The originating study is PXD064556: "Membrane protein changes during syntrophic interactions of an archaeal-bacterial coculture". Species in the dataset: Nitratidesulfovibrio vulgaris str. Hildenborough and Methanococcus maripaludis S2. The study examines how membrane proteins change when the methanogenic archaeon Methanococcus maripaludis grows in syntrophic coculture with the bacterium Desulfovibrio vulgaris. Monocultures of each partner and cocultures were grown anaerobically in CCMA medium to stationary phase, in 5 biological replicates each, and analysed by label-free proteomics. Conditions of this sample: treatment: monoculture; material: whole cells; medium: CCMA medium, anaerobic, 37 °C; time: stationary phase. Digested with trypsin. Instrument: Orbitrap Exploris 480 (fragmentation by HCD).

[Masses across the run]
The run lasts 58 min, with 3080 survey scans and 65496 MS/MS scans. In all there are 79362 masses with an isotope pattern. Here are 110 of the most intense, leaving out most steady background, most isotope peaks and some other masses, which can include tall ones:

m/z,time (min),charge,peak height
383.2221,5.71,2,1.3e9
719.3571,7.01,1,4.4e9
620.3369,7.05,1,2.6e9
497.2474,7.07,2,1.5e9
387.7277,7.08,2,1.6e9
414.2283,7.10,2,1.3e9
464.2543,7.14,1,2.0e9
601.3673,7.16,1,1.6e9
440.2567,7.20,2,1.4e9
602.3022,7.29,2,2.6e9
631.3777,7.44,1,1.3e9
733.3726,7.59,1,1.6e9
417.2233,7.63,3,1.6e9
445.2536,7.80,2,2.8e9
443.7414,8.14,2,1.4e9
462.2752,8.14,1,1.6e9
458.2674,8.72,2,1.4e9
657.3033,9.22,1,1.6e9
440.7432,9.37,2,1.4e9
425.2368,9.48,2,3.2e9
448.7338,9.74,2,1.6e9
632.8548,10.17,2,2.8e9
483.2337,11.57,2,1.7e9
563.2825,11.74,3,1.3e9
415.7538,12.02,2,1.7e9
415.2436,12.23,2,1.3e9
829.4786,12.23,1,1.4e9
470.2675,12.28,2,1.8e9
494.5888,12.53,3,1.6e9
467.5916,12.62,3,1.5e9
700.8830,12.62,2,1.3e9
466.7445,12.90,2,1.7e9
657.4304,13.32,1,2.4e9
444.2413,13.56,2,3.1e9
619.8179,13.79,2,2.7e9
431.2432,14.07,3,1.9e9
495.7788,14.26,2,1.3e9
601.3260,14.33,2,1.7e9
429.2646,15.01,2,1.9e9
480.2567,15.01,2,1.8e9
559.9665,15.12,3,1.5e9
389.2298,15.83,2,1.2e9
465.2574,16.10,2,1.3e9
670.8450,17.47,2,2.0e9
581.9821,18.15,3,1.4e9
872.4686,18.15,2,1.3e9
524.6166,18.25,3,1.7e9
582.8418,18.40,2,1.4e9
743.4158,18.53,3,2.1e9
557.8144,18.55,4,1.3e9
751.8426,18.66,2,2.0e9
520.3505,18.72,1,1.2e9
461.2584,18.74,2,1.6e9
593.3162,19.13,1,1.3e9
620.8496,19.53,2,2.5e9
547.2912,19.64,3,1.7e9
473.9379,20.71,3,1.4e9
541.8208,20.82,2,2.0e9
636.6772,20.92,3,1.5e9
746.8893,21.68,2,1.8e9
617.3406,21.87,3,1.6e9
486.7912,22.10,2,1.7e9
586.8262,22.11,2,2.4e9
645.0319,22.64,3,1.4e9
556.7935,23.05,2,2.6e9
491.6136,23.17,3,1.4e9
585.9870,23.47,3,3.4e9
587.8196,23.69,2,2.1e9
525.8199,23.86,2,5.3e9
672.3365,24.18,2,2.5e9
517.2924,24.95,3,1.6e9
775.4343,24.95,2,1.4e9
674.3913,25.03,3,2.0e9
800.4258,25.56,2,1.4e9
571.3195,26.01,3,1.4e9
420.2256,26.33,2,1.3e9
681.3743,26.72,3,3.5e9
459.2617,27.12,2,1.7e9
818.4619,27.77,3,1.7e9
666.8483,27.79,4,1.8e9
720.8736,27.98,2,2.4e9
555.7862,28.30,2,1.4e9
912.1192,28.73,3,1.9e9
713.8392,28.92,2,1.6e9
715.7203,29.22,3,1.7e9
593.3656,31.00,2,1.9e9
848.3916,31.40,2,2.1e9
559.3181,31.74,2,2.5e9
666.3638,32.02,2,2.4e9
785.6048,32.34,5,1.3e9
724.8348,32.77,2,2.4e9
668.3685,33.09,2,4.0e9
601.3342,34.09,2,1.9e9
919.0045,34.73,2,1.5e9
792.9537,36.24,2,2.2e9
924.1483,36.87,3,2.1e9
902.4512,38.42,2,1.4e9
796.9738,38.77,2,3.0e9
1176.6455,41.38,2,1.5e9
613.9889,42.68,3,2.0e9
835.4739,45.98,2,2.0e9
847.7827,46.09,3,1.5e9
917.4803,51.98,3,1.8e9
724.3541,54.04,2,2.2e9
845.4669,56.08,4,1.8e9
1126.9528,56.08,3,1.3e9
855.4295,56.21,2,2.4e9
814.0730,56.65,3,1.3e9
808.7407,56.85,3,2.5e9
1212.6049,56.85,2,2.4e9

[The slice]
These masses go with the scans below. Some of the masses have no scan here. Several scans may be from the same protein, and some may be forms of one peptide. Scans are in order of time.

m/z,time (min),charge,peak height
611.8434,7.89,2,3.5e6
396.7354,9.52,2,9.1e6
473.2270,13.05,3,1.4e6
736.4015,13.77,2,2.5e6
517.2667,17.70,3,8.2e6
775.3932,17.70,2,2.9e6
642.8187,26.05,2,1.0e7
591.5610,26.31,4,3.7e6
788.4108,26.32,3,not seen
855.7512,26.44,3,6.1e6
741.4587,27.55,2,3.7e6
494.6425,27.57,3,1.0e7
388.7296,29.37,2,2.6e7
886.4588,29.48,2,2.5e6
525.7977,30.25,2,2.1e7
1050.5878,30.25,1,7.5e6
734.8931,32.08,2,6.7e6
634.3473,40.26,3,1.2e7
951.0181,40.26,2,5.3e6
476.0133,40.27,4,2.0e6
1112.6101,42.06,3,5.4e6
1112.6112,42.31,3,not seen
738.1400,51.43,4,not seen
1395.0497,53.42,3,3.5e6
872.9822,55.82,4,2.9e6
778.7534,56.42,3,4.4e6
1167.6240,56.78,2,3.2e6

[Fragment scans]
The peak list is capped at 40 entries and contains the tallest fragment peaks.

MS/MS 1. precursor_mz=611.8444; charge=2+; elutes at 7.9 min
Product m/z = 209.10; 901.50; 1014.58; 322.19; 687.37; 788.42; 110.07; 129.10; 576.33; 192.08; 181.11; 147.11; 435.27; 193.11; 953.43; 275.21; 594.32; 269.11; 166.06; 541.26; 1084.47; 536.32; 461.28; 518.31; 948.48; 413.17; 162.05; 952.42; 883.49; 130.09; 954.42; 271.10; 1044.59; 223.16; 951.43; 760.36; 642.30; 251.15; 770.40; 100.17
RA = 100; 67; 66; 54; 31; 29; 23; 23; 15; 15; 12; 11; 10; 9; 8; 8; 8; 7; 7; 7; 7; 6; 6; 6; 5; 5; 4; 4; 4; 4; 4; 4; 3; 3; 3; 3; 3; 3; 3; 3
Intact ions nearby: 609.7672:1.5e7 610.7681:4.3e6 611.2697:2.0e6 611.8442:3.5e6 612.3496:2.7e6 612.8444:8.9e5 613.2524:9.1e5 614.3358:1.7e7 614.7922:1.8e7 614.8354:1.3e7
Match: AHIITPEGEKK
Estimated probability: 99%
Protein: L-sulfolactate dehydrogenase/(S)-hydroxyglutaric acid dehydrogenase (comC, Q6LY58)
Identified fragments: 209.10 -> b2, 901.50 -> y8, 1014.58 -> y9, 322.19 -> b3, 687.37 -> y6, 788.42 -> y7, 110.07 -> H immonium, 129.10 -> y1-18, 576.33 -> y10^2, 181.11 -> a2, 147.11 -> y1, 435.27 -> b4, 275.21 -> y2, 541.26 -> internal-PEGEK, 536.32 -> b5, 461.28 -> y4, 518.31 -> b5-18, 948.48 -> b9, 413.17 -> internal-PEGE, 883.49 -> y8-18, 130.09 -> y1-17, 223.16 -> internal-HI-28, 251.15 -> internal-HI, 770.40 -> y7-18

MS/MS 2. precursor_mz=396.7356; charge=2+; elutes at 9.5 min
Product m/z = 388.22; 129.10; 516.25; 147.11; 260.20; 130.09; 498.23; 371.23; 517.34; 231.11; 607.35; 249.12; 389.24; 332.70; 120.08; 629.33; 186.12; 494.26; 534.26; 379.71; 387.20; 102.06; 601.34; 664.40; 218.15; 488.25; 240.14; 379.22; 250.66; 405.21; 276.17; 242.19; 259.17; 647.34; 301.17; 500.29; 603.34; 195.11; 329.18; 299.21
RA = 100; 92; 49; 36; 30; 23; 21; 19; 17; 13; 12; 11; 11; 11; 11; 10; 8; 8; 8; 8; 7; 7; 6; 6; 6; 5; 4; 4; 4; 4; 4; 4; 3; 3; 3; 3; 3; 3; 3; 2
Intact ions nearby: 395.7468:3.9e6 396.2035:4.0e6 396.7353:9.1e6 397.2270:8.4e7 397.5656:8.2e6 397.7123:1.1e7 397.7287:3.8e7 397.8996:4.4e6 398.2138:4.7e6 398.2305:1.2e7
Match: GKIFEAK
Estimated probability: 45%
Protein: L-sulfolactate dehydrogenase/(S)-hydroxyglutaric acid dehydrogenase (comC, Q6LY58), if the peptide is right
Identified fragments: 388.22 -> precursor-17^2, 129.10 -> y1-18, 147.11 -> y1, 130.09 -> y1-17, 607.35 -> y5, 120.08 -> F immonium, 629.33 -> b6-17, 186.12 -> b2, 494.26 -> y4, 102.06 -> E immonium, 218.15 -> y2, 329.18 -> y3-18, 299.21 -> b3

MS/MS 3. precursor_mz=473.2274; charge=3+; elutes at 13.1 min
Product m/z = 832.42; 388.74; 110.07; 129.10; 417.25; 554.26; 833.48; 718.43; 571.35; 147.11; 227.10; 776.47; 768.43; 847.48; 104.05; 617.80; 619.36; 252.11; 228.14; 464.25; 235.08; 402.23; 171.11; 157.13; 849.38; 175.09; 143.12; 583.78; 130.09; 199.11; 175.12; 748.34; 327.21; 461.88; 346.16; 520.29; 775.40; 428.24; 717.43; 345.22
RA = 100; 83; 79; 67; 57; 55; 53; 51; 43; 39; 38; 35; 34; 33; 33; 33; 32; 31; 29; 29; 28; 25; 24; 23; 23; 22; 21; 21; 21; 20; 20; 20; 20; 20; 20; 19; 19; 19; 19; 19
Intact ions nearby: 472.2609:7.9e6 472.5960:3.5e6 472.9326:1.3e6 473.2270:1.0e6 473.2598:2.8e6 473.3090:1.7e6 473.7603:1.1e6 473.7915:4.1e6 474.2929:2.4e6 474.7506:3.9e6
Match: NHFGITGHYSER
Estimated probability: 99%
Protein: L-sulfolactate dehydrogenase/(S)-hydroxyglutaric acid dehydrogenase (comC, Q6LY58)
Identified fragments: 110.07 -> H immonium, 554.26 -> y4, 252.11 -> b2, 235.08 -> b2-17, 849.38 -> y7, 583.78 -> y10^2, 175.12 -> y1, 748.34 -> y6, 346.16 -> y5^2

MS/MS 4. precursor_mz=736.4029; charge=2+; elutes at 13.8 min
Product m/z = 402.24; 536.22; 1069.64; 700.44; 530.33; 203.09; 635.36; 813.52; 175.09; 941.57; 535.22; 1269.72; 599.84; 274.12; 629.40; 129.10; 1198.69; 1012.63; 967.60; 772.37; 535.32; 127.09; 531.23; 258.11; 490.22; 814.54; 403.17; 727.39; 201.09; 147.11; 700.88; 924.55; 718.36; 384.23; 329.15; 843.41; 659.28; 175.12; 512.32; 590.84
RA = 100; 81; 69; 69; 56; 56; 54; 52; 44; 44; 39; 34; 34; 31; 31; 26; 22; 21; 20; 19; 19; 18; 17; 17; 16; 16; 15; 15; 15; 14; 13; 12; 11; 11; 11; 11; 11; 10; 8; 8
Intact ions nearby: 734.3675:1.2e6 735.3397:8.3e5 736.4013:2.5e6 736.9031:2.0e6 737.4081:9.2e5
Match: no peptide assigned

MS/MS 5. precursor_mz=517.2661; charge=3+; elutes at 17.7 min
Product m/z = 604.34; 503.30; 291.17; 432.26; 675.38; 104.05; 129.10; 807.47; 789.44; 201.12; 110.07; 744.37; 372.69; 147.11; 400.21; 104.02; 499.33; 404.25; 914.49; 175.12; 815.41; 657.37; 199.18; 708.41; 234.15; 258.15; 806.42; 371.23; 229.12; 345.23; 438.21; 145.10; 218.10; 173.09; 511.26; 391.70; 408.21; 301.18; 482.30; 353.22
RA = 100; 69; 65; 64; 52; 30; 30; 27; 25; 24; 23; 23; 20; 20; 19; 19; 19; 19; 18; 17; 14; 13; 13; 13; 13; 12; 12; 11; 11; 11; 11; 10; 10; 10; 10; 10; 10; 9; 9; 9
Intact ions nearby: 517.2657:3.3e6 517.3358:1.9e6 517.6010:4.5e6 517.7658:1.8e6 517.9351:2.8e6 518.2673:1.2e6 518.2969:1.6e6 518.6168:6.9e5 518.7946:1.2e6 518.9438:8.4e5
Match: HKYSLDMATASVAR
Estimated probability: 99%
Protein: L-sulfolactate dehydrogenase/(S)-hydroxyglutaric acid dehydrogenase (comC, Q6LY58)
Identified fragments: 604.34 -> y6, 503.30 -> y5, 432.26 -> y4, 675.38 -> y7, 104.05 -> M immonium, 201.12 -> internal-SL, 110.07 -> H immonium, 744.37 -> b6, 372.69 -> b6^2, 175.12 -> y1, 657.37 -> y7-18, 258.15 -> internal-ASV, 806.42 -> y8, 229.12 -> internal-LD, 345.23 -> y3, 438.21 -> b7^2, 145.10 -> internal-AT-28, 173.09 -> internal-AT, 511.26 -> precursor-18^3

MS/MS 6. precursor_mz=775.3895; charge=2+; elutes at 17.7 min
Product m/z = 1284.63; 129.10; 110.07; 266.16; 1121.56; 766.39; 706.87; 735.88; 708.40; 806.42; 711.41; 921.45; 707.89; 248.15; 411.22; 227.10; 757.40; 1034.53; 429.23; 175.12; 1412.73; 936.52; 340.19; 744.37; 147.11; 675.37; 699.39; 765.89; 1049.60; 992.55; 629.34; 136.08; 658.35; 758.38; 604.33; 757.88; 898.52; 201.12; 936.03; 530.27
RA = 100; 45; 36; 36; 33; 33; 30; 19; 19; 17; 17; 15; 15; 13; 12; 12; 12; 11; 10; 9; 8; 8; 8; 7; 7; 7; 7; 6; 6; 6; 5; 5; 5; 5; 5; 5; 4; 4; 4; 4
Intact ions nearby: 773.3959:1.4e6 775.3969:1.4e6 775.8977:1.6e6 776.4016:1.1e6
The same neutral mass as scan 5, at another charge and at about the same time. The peaks in common include that scan's b6, y1 and y8.
Match: HKYSLDMATASVAR
Estimated probability: 90%
Protein: L-sulfolactate dehydrogenase/(S)-hydroxyglutaric acid dehydrogenase (comC, Q6LY58)
Identified fragments: 1284.63 -> y12, 110.07 -> H immonium, 266.16 -> b2, 1121.56 -> y11, 766.39 -> precursor-18^2, 706.87 -> y13^2, 806.42 -> y8, 921.45 -> y9, 248.15 -> b2-18, 411.22 -> b3-18, 1034.53 -> y10, 175.12 -> y1, 1412.73 -> y13, 744.37 -> b6, 629.34 -> b5, 136.08 -> Y immonium, 658.35 -> y7-17, 201.12 -> internal-SL

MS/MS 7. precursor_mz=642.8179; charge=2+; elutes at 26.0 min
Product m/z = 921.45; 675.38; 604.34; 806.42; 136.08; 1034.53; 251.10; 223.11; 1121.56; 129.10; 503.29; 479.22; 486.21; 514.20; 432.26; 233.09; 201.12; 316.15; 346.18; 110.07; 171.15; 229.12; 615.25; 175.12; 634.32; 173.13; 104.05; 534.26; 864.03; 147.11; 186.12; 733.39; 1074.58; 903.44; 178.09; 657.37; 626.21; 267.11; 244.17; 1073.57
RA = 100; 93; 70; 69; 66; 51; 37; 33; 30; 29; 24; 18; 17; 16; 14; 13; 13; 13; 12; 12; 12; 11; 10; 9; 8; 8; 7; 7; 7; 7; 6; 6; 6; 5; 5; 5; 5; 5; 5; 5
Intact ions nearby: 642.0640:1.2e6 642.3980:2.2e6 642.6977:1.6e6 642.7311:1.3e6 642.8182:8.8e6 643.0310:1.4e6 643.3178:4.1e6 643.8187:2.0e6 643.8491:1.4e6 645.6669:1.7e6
Compared with scan 6, this peptide measures about 265.14 Da lighter. Shared peaks include that scan's y1, y8, y9, y10 and y11. Moved by the same mass: scan 6's b6 to 479.22 (b4 here).
Match: YSLDMATASVAR
Estimated probability: 99%
Protein: L-sulfolactate dehydrogenase/(S)-hydroxyglutaric acid dehydrogenase (comC, Q6LY58)
Identified fragments: 921.45 -> y9, 675.38 -> y7, 604.34 -> y6, 806.42 -> y8, 136.08 -> Y immonium, 1034.53 -> y10, 251.10 -> b2, 223.11 -> a2, 1121.56 -> y11, 503.29 -> y5, 479.22 -> b4, 432.26 -> y4, 233.09 -> b2-18, 201.12 -> internal-SL, 316.15 -> internal-SLD, 346.18 -> b3-18, 229.12 -> internal-LD, 175.12 -> y1, 173.13 -> internal-SL-28, 104.05 -> M immonium, 903.44 -> y9-18, 657.37 -> y7-18

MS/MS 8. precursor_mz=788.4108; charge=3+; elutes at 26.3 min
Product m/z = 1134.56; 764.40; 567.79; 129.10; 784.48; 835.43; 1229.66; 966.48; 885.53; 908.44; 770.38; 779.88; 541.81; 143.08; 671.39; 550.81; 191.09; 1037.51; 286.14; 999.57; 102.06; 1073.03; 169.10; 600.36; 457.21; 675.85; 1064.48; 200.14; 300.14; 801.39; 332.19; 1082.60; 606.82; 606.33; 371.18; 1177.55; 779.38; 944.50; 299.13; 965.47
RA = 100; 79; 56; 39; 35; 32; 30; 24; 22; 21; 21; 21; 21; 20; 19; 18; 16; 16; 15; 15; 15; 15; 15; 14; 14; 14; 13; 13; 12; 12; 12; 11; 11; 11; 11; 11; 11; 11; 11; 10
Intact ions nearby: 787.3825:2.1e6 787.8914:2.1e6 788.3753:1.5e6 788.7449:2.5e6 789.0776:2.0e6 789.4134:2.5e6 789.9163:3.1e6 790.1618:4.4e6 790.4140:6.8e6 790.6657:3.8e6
Match: KGMIGIAITNTEPAMAPYGGKDK
Estimated probability: 99%
Protein: L-sulfolactate dehydrogenase/(S)-hydroxyglutaric acid dehydrogenase (comC, Q6LY58)
Identified fragments: 1134.56 -> y11, 764.40 -> y7, 567.79 -> y11^2, 129.10 -> y1-18, 784.48 -> b8, 835.43 -> y8, 1229.66 -> b12, 966.48 -> y9, 885.53 -> b9, 541.81 -> b11-18^2, 671.39 -> b7, 550.81 -> b11^2, 1037.51 -> y10, 999.57 -> b10, 102.06 -> E immonium, 169.10 -> b2-17, 600.36 -> b6, 300.14 -> b3-17, 1082.60 -> b11-18, 606.82 -> b12-17^2, 606.33 -> b12-18^2, 371.18 -> internal-PAMA

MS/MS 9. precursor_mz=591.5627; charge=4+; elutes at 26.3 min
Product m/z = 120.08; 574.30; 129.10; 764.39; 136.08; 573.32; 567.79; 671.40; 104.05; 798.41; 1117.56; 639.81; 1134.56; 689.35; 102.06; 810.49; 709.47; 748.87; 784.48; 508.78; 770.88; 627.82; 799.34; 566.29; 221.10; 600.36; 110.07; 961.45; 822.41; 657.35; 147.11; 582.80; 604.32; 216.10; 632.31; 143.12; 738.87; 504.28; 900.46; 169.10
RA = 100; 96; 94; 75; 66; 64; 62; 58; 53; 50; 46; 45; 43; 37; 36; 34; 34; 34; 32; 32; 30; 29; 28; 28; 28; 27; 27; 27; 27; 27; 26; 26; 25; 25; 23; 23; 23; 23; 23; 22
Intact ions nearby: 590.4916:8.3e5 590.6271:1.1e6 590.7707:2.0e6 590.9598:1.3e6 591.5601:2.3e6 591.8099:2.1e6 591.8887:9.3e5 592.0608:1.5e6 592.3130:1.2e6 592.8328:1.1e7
The same neutral mass as scan 8, in a different charge state and at about the same time. Shared peaks include scan 8's b6, b7, b8, y7, y11 and y11^2.
Match: KGMIGIAITNTEPAMAPYGGKDK
Estimated probability: 90%
Protein: L-sulfolactate dehydrogenase/(S)-hydroxyglutaric acid dehydrogenase (comC, Q6LY58)
Identified fragments: 129.10 -> y1-18, 764.39 -> y7, 136.08 -> Y immonium, 567.79 -> y11^2, 671.40 -> b7, 104.05 -> M immonium, 1117.56 -> y11-17, 1134.56 -> y11, 102.06 -> E immonium, 784.48 -> b8, 600.36 -> b6, 147.11 -> y1, 632.31 -> y12^2, 504.28 -> y5, 169.10 -> b2-17

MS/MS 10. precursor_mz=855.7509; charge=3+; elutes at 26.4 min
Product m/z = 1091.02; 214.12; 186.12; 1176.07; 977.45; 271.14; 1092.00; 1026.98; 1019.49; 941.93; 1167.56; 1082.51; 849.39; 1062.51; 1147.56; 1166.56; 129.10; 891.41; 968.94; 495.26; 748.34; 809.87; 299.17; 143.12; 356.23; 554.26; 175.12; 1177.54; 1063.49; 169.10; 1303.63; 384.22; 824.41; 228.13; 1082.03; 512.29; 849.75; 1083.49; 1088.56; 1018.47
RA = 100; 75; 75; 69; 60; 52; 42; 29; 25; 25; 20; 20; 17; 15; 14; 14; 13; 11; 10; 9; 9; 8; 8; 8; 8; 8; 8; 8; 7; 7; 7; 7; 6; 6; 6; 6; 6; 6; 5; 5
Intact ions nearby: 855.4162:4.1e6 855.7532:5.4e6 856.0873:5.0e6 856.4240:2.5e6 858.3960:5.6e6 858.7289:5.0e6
Match: NVGIGAVATYNSNHFGITGHYSER via the M+1 peak
Estimated probability: 99%
Protein: L-sulfolactate dehydrogenase/(S)-hydroxyglutaric acid dehydrogenase (comC, Q6LY58)
Identified fragments: 1091.02 -> y20^2, 214.12 -> b2, 186.12 -> a2, 1176.07 -> y22^2, 977.45 -> y17^2, 271.14 -> b3, 1026.98 -> y18^2, 1019.49 -> y9, 941.93 -> y16^2, 1167.56 -> y22-17^2, 1082.51 -> y20-17^2, 849.39 -> y7, 1062.51 -> y19^2, 1166.56 -> y10, 891.41 -> y15^2, 968.94 -> y17-17^2, 495.26 -> b6-17, 748.34 -> y6, 809.87 -> y14^2, 299.17 -> internal-GIGA, 554.26 -> y4, 175.12 -> y1, 1303.63 -> y11, 384.22 -> b4, 228.13 -> internal-GIG, 512.29 -> b6, 849.75 -> precursor-17^3, 1018.47 -> y18-17^2

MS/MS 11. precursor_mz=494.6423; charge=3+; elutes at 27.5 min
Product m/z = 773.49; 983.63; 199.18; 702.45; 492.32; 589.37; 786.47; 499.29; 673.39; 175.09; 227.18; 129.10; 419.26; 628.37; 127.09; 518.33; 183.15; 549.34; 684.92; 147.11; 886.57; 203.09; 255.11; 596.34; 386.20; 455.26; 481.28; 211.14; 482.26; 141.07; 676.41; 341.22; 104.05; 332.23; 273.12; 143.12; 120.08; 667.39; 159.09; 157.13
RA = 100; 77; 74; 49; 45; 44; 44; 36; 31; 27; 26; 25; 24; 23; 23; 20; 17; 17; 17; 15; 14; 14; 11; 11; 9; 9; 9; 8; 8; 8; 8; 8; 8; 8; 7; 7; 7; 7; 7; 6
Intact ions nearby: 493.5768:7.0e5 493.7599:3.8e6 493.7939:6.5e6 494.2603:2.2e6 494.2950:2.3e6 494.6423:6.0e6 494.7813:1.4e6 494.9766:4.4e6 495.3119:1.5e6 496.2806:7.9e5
Match: ILGTNPIAIAVSGKK
Estimated probability: 99%
Protein: L-sulfolactate dehydrogenase/(S)-hydroxyglutaric acid dehydrogenase (comC, Q6LY58)
Identified fragments: 773.49 -> y8, 983.63 -> y10, 199.18 -> a2, 702.45 -> y7, 492.32 -> y10^2, 589.37 -> y6, 499.29 -> b5, 227.18 -> b2, 129.10 -> y1-18, 419.26 -> y4, 628.37 -> y13^2, 518.33 -> y5, 183.15 -> internal-PI-28, 549.34 -> y11^2, 684.92 -> y14^2, 147.11 -> y1, 886.57 -> y9, 255.11 -> internal-GTN-18, 596.34 -> b6, 386.20 -> internal-LGTN, 481.28 -> b5-18, 211.14 -> internal-PI, 482.26 -> b5-17, 332.23 -> y3, 273.12 -> internal-GTN

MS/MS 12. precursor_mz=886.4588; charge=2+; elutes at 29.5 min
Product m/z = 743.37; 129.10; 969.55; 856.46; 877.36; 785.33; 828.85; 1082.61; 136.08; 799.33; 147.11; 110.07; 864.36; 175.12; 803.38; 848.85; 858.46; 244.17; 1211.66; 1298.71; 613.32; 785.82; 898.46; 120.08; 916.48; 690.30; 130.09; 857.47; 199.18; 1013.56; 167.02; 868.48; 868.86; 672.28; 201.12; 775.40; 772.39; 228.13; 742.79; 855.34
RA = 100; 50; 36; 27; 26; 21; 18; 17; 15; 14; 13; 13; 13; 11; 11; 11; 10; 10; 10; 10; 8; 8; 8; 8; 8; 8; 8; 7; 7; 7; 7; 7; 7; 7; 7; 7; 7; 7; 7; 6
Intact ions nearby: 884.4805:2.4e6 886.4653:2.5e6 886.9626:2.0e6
Match: LSEGSSEILIPGDVEAR
Estimated probability: 99%
Protein: L-sulfolactate dehydrogenase/(S)-hydroxyglutaric acid dehydrogenase (comC, Q6LY58)
Identified fragments: 743.37 -> y7, 969.55 -> y9, 856.46 -> y8, 175.12 -> y1, 803.38 -> b8, 1211.66 -> y11, 1298.71 -> y12, 898.46 -> b9-18, 690.30 -> b7, 672.28 -> b7-18, 201.12 -> b2

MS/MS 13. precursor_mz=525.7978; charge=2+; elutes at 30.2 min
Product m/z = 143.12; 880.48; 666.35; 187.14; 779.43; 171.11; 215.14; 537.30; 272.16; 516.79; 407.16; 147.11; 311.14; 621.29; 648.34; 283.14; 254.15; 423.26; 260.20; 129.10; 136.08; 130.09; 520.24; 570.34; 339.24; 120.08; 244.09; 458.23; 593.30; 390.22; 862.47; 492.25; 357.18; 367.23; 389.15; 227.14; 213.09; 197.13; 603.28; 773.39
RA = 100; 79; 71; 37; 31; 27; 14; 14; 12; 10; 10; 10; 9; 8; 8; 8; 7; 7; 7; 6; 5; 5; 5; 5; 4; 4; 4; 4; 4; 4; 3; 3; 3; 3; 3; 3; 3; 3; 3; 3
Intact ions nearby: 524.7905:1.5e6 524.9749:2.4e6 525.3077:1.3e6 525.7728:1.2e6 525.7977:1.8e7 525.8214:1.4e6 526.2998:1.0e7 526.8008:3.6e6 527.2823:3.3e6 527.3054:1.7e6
Match: GITIENYLK
Estimated probability: 99%
Protein: L-sulfolactate dehydrogenase/(S)-hydroxyglutaric acid dehydrogenase (comC, Q6LY58)
Identified fragments: 143.12 -> a2, 880.48 -> y7, 666.35 -> y5, 187.14 -> internal-IT-28, 779.43 -> y6, 171.11 -> b2, 215.14 -> internal-IT, 537.30 -> y4, 272.16 -> b3, 516.79 -> precursor-18^2, 407.16 -> internal-ENY, 147.11 -> y1, 648.34 -> y5-18, 254.15 -> b3-18, 423.26 -> y3, 260.20 -> y2, 129.10 -> y1-18, 136.08 -> Y immonium, 130.09 -> y1-17, 520.24 -> internal-IENY, 244.09 -> internal-EN, 458.23 -> internal-TIEN, 390.22 -> y6^2, 862.47 -> y7-18, 357.18 -> internal-IEN, 367.23 -> b4-18, 389.15 -> internal-ENY-18, 197.13 -> internal-IT-18, 773.39 -> b7-18

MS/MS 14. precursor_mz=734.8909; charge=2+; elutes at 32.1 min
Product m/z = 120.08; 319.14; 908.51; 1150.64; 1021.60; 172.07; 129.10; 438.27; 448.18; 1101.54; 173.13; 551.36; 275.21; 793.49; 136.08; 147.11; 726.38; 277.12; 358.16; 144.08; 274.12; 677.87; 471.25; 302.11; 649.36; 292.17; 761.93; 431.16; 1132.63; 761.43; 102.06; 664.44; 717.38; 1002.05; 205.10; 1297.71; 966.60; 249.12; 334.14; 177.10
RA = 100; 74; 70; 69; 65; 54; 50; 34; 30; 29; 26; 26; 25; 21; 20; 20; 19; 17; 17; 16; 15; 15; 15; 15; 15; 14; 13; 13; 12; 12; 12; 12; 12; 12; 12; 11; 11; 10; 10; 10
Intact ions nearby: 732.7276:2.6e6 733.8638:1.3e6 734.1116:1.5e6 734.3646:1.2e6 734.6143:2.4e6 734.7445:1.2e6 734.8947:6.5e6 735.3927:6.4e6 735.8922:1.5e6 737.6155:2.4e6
Match: NGFEIDEILYKK
Estimated probability: 99%
Protein: L-sulfolactate dehydrogenase/(S)-hydroxyglutaric acid dehydrogenase (comC, Q6LY58)
Identified fragments: 120.08 -> F immonium, 319.14 -> b3, 908.51 -> y7, 1150.64 -> y9, 1021.60 -> y8, 172.07 -> b2, 129.10 -> y1-18, 438.27 -> y3, 448.18 -> b4, 551.36 -> y4, 275.21 -> y2, 793.49 -> y6, 136.08 -> Y immonium, 147.11 -> y1, 726.38 -> precursor-17^2, 277.12 -> internal-FE, 358.16 -> internal-EID, 144.08 -> a2, 677.87 -> y11^2, 471.25 -> internal-IDEI, 302.11 -> b3-17, 649.36 -> y10^2, 292.17 -> internal-YK, 431.16 -> b4-17, 1132.63 -> y9-18, 102.06 -> E immonium, 664.44 -> y5, 205.10 -> internal-GF, 1297.71 -> y10, 249.12 -> internal-FE-28, 334.14 -> internal-GFE, 177.10 -> internal-GF-28

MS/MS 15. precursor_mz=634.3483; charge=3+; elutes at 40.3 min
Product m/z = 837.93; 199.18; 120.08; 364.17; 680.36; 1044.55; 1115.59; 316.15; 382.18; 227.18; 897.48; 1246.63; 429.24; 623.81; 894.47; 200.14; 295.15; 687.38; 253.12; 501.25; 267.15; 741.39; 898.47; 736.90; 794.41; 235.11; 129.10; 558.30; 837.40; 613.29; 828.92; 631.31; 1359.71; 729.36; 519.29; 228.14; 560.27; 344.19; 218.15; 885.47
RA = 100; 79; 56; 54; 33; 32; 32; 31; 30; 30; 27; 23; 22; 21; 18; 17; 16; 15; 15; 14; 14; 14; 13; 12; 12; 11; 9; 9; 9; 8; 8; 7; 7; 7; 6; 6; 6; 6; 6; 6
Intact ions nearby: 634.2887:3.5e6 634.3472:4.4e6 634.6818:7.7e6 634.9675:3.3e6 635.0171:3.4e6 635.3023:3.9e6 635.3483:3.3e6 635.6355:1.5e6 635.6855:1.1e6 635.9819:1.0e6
Match: LLSDILMAFGVKEEHAK
Estimated probability: 99%
Protein: L-sulfolactate dehydrogenase/(S)-hydroxyglutaric acid dehydrogenase (comC, Q6LY58)
Identified fragments: 837.93 -> y15^2, 199.18 -> a2, 120.08 -> F immonium, 680.36 -> y12^2, 1044.55 -> y9, 1115.59 -> y10, 316.15 -> internal-LSD, 227.18 -> b2, 897.48 -> y8, 1246.63 -> y11, 429.24 -> b4, 623.81 -> y11^2, 894.47 -> y16^2, 200.14 -> y2-18, 741.39 -> y6, 736.90 -> y13^2, 794.41 -> y14^2, 129.10 -> y1-18, 558.30 -> y10^2, 613.29 -> y5, 828.92 -> y15-18^2, 1359.71 -> y12, 218.15 -> y2, 885.47 -> y16-18^2

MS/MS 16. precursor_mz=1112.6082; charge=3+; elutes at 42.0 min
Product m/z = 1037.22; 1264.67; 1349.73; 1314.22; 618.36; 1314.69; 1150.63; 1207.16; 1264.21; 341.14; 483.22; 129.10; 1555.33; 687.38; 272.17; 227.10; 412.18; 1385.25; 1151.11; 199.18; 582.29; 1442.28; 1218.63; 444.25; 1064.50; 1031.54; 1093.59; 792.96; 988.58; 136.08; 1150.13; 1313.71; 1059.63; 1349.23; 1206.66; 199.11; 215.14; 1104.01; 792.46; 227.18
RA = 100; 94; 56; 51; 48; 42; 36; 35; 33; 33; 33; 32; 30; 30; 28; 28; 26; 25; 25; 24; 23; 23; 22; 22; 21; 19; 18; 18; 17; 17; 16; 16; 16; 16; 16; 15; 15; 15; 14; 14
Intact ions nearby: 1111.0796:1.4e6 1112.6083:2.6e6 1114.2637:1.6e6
Match: ILPENAAVDIN[Deamidated]GNITTDPDKALAGSILPFGGIK
Estimated probability: 75%
Other possibilities: ILPENAAVDINGN[Deamidated]ITTDPDKALAGSILPFGGIK (10%)
Positional isomers that this scan does not fully resolve.
Protein: L-sulfolactate dehydrogenase/(S)-hydroxyglutaric acid dehydrogenase (comC, Q6LY58)
Identified fragments for the leading candidate: 1037.22 -> y31^3, 1264.67 -> y25^2, 1349.73 -> y27^2, 1314.22 -> y26^2, 618.36 -> y6, 1150.63 -> y23^2, 1207.16 -> y24^2, 483.22 -> internal-PENAA, 129.10 -> y1-18, 1555.33 -> y31^2, 1385.25 -> y28^2, 199.18 -> a2, 1442.28 -> y29^2, 792.96 -> y16^2 M+1, 988.58 -> y10, 1059.63 -> y11, 215.14 -> internal-IT, 792.46 -> y16^2, 227.18 -> b2

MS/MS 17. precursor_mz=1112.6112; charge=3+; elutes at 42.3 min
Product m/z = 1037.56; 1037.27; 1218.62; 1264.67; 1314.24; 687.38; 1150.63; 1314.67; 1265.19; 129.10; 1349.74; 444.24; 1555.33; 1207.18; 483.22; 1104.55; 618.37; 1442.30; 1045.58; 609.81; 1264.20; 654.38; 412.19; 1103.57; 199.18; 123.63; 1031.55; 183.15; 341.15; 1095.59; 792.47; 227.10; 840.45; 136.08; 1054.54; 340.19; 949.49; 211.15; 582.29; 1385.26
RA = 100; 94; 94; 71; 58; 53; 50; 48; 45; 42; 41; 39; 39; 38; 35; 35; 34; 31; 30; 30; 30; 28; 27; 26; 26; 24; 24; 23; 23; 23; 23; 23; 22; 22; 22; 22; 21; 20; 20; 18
Match: ILPENAAVDIN[Deamidated]GNITTDPDKALAGSILPFGGIK
Estimated probability: 60%
Protein: L-sulfolactate dehydrogenase/(S)-hydroxyglutaric acid dehydrogenase (comC, Q6LY58), if the peptide is right
Identified fragments: 1264.67 -> y25^2, 1314.24 -> y26^2, 1150.63 -> y23^2, 129.10 -> y1-18, 1349.74 -> y27^2, 1555.33 -> y31^2, 1207.18 -> y24^2, 618.37 -> y6, 1442.30 -> y29^2, 412.19 -> internal-PENA, 199.18 -> a2, 341.15 -> internal-PEN, 792.47 -> y16^2, 340.19 -> internal-LPE, 1385.26 -> y28^2

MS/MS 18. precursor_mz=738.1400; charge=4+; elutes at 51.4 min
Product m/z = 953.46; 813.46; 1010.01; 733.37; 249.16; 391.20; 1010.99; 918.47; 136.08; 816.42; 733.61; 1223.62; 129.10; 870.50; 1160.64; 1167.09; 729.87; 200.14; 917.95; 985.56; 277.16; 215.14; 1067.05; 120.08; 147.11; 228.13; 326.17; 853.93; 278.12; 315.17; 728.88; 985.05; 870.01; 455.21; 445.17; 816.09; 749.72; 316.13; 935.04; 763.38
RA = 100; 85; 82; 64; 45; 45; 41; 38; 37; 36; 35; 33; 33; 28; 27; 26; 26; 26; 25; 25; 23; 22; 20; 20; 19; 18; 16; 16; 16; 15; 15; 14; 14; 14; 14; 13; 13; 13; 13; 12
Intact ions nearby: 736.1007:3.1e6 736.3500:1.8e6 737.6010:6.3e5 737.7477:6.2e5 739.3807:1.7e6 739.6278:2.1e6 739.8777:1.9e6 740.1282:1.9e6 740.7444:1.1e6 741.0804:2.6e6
Match: unassigned

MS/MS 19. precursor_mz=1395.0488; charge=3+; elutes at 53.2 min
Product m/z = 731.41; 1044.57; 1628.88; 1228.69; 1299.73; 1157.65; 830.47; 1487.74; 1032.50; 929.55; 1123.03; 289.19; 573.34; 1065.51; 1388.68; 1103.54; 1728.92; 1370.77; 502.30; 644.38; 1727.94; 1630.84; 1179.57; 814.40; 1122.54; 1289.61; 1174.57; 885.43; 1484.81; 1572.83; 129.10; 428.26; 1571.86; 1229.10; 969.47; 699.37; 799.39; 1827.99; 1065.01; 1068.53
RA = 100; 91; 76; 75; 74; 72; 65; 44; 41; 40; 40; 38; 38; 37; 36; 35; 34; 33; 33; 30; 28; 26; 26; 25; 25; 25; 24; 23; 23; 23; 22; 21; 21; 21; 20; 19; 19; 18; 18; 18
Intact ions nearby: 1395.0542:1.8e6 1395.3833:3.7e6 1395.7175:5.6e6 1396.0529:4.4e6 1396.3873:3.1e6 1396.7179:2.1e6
Match: none found

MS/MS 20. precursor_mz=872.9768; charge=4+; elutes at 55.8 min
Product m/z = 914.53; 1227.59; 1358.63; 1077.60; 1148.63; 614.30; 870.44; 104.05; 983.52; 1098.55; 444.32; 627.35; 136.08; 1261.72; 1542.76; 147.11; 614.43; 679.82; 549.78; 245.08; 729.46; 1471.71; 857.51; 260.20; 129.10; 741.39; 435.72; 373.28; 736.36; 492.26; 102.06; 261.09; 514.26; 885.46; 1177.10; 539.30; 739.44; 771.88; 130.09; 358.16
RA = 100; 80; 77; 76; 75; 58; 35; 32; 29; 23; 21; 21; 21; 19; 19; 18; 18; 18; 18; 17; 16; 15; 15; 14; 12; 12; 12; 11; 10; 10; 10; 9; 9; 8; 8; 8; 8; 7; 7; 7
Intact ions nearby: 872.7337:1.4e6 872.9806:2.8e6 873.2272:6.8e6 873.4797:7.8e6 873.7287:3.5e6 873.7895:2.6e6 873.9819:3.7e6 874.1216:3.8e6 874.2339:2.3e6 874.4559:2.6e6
Match: IIKESPAIATINGDLALGYVTAAMAMDLAVEKAK
Estimated probability: 60%
Protein: L-sulfolactate dehydrogenase/(S)-hydroxyglutaric acid dehydrogenase (comC, Q6LY58), if the peptide is right
Identified fragments: 104.05 -> M immonium, 136.08 -> Y immonium, 147.11 -> y1, 129.10 -> y1-18, 102.06 -> E immonium, 739.44 -> b7, 130.09 -> y1-17
Probably mixed in: RDELLNEIDEMIAYGQDGIALIK, 3+, precursor 873.79. Ions: 260.20 -> y2, 373.28 -> y3, 444.32 -> y4, 514.26 -> b4, 614.43 -> y6, 627.35 -> b5, 741.39 -> b6, 857.51 -> y8, 870.44 -> b7, 914.53 -> y9, 983.52 -> b8, 1077.60 -> y10, 1098.55 -> b9, 1148.63 -> y11, 1227.59 -> b10, 1261.72 -> y12, 1358.63 -> b11, 1471.71 -> b12, 1542.76 -> b13

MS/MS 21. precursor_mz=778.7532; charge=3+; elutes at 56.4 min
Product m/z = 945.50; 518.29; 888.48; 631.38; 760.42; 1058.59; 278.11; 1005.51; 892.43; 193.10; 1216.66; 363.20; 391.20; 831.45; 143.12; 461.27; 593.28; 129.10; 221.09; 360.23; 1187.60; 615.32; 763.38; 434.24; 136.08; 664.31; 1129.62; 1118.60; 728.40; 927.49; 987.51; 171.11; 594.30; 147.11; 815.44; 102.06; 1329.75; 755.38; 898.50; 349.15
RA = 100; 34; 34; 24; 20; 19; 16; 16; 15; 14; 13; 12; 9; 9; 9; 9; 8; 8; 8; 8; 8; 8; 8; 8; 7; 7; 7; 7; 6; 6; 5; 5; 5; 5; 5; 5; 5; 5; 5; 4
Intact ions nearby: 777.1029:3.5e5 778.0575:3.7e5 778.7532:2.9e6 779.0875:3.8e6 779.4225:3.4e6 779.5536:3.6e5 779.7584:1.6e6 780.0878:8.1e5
Match: GYGIAMAVEILSAIGGAEIGTNVK
Estimated probability: 75%
Other possibilities: GYGIAMAVEILSAIGGAELGTNVK (25%)
Mass alone cannot separate the I and L versions.
Protein: L-sulfolactate dehydrogenase/(S)-hydroxyglutaric acid dehydrogenase (comC, Q6LY58)
Identified fragments for the leading candidate: 945.50 -> y10, 518.29 -> y5, 888.48 -> y9, 631.38 -> y6, 760.42 -> y7, 1058.59 -> y11, 278.11 -> b3, 1005.51 -> b10, 892.43 -> b9, 193.10 -> a2, 1216.66 -> y13, 363.20 -> a4, 391.20 -> b4, 831.45 -> y8, 143.12 -> internal-GI-28, 461.27 -> y4, 593.28 -> b6, 129.10 -> y1-18, 221.09 -> b2, 360.23 -> y3, 1187.60 -> b12-18, 763.38 -> b8, 136.08 -> Y immonium, 664.31 -> b7, 1129.62 -> y12, 1118.60 -> b11, 927.49 -> y10-18, 987.51 -> b10-18, 171.11 -> internal-GI, 147.11 -> y1, 102.06 -> E immonium, 1329.75 -> y14

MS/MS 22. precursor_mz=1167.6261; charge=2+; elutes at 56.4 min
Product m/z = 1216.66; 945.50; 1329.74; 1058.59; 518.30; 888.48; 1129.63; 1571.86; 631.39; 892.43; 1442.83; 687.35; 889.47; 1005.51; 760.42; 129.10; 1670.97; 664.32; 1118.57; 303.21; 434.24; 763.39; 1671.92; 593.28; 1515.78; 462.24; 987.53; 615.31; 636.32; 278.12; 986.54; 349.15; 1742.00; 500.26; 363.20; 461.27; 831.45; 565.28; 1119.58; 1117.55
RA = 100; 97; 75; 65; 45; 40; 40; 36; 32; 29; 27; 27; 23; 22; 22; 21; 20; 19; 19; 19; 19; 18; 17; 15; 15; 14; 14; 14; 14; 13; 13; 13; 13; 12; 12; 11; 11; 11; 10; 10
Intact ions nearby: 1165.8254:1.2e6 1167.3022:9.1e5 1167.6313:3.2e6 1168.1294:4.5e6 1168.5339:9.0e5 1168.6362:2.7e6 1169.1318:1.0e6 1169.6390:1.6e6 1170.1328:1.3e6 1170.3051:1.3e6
Match: GYGIAMAVEILSAIGGAEIGTNVK
Estimated probability: 70%
Other possibilities: GYGIAMAVEILSAIGGAELGTNVK (25%)
Mass alone cannot separate the I and L versions.
Protein: L-sulfolactate dehydrogenase/(S)-hydroxyglutaric acid dehydrogenase (comC, Q6LY58)
Identified fragments for the leading candidate: 1216.66 -> y13, 945.50 -> y10, 1329.74 -> y14, 1058.59 -> y11, 518.30 -> y5, 888.48 -> y9, 1129.63 -> y12, 1571.86 -> y16, 631.39 -> y6, 892.43 -> b9, 1442.83 -> y15, 1005.51 -> b10, 760.42 -> y7, 129.10 -> y1-18, 664.32 -> b7, 434.24 -> a5, 763.39 -> b8, 593.28 -> b6, 462.24 -> b5, 636.32 -> a7, 278.12 -> b3, 1742.00 -> y18, 461.27 -> y4, 831.45 -> y8, 565.28 -> a6

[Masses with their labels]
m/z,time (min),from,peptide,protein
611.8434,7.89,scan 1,AHIITPEGEKK,comC
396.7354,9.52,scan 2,GKIFEAK (only a guess),"comC, if the peptide is right"
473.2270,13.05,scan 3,NHFGITGHYSER,comC
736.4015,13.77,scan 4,unknown,-
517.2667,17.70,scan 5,HKYSLDMATASVAR,comC
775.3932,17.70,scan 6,HKYSLDMATASVAR,comC
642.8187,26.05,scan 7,YSLDMATASVAR,comC
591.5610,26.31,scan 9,KGMIGIAITNTEPAMAPYGGKDK,comC
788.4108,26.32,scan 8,KGMIGIAITNTEPAMAPYGGKDK,comC
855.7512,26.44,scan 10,NVGIGAVATYNSNHFGITGHYSER via the M+1 peak,comC
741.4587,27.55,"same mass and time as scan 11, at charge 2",ILGTNPIAIAVSGKK,comC
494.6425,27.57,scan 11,ILGTNPIAIAVSGKK,comC
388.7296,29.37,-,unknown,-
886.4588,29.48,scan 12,LSEGSSEILIPGDVEAR,comC
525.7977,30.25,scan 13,GITIENYLK,comC
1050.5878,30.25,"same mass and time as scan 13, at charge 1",GITIENYLK,comC
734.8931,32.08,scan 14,NGFEIDEILYKK,comC
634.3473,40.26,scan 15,LLSDILMAFGVKEEHAK,comC
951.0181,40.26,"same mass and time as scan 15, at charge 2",LLSDILMAFGVKEEHAK,comC
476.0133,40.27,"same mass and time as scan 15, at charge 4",LLSDILMAFGVKEEHAK,comC
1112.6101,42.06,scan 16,ILPENAAVDIN[Deamidated]GNITTDPDKALAGSILPFGGIK (site uncertain),comC
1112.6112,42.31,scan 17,ILPENAAVDIN[Deamidated]GNITTDPDKALAGSILPFGGIK (uncertain),"comC, if the peptide is right"
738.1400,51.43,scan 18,unknown,-
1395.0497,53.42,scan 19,unknown,-
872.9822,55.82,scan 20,IIKESPAIATINGDLALGYVTAAMAMDLAVEKAK (uncertain),"comC, if the peptide is right"
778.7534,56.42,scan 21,GYGIAMAVEILSAIGGAEIGTNVK (I or L uncertain),comC
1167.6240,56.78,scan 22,GYGIAMAVEILSAIGGAEIGTNVK (I or L uncertain),comC

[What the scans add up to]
- Scans 1, 3, 5, 6, 7, 8, 9, 10, 11, 12, 13, 14, 15, 16, 21 and 22: 13 peptides of L-sulfolactate dehydrogenase/(S)-hydroxyglutaric acid dehydrogenase (comC, Q6LY58). These scans cover residues 2-29, 105-128, 132-183, 195-251, 296-312, 319-330 and 339-347 of its 347 residues. Scans 2, 17 and 20 may belong here too.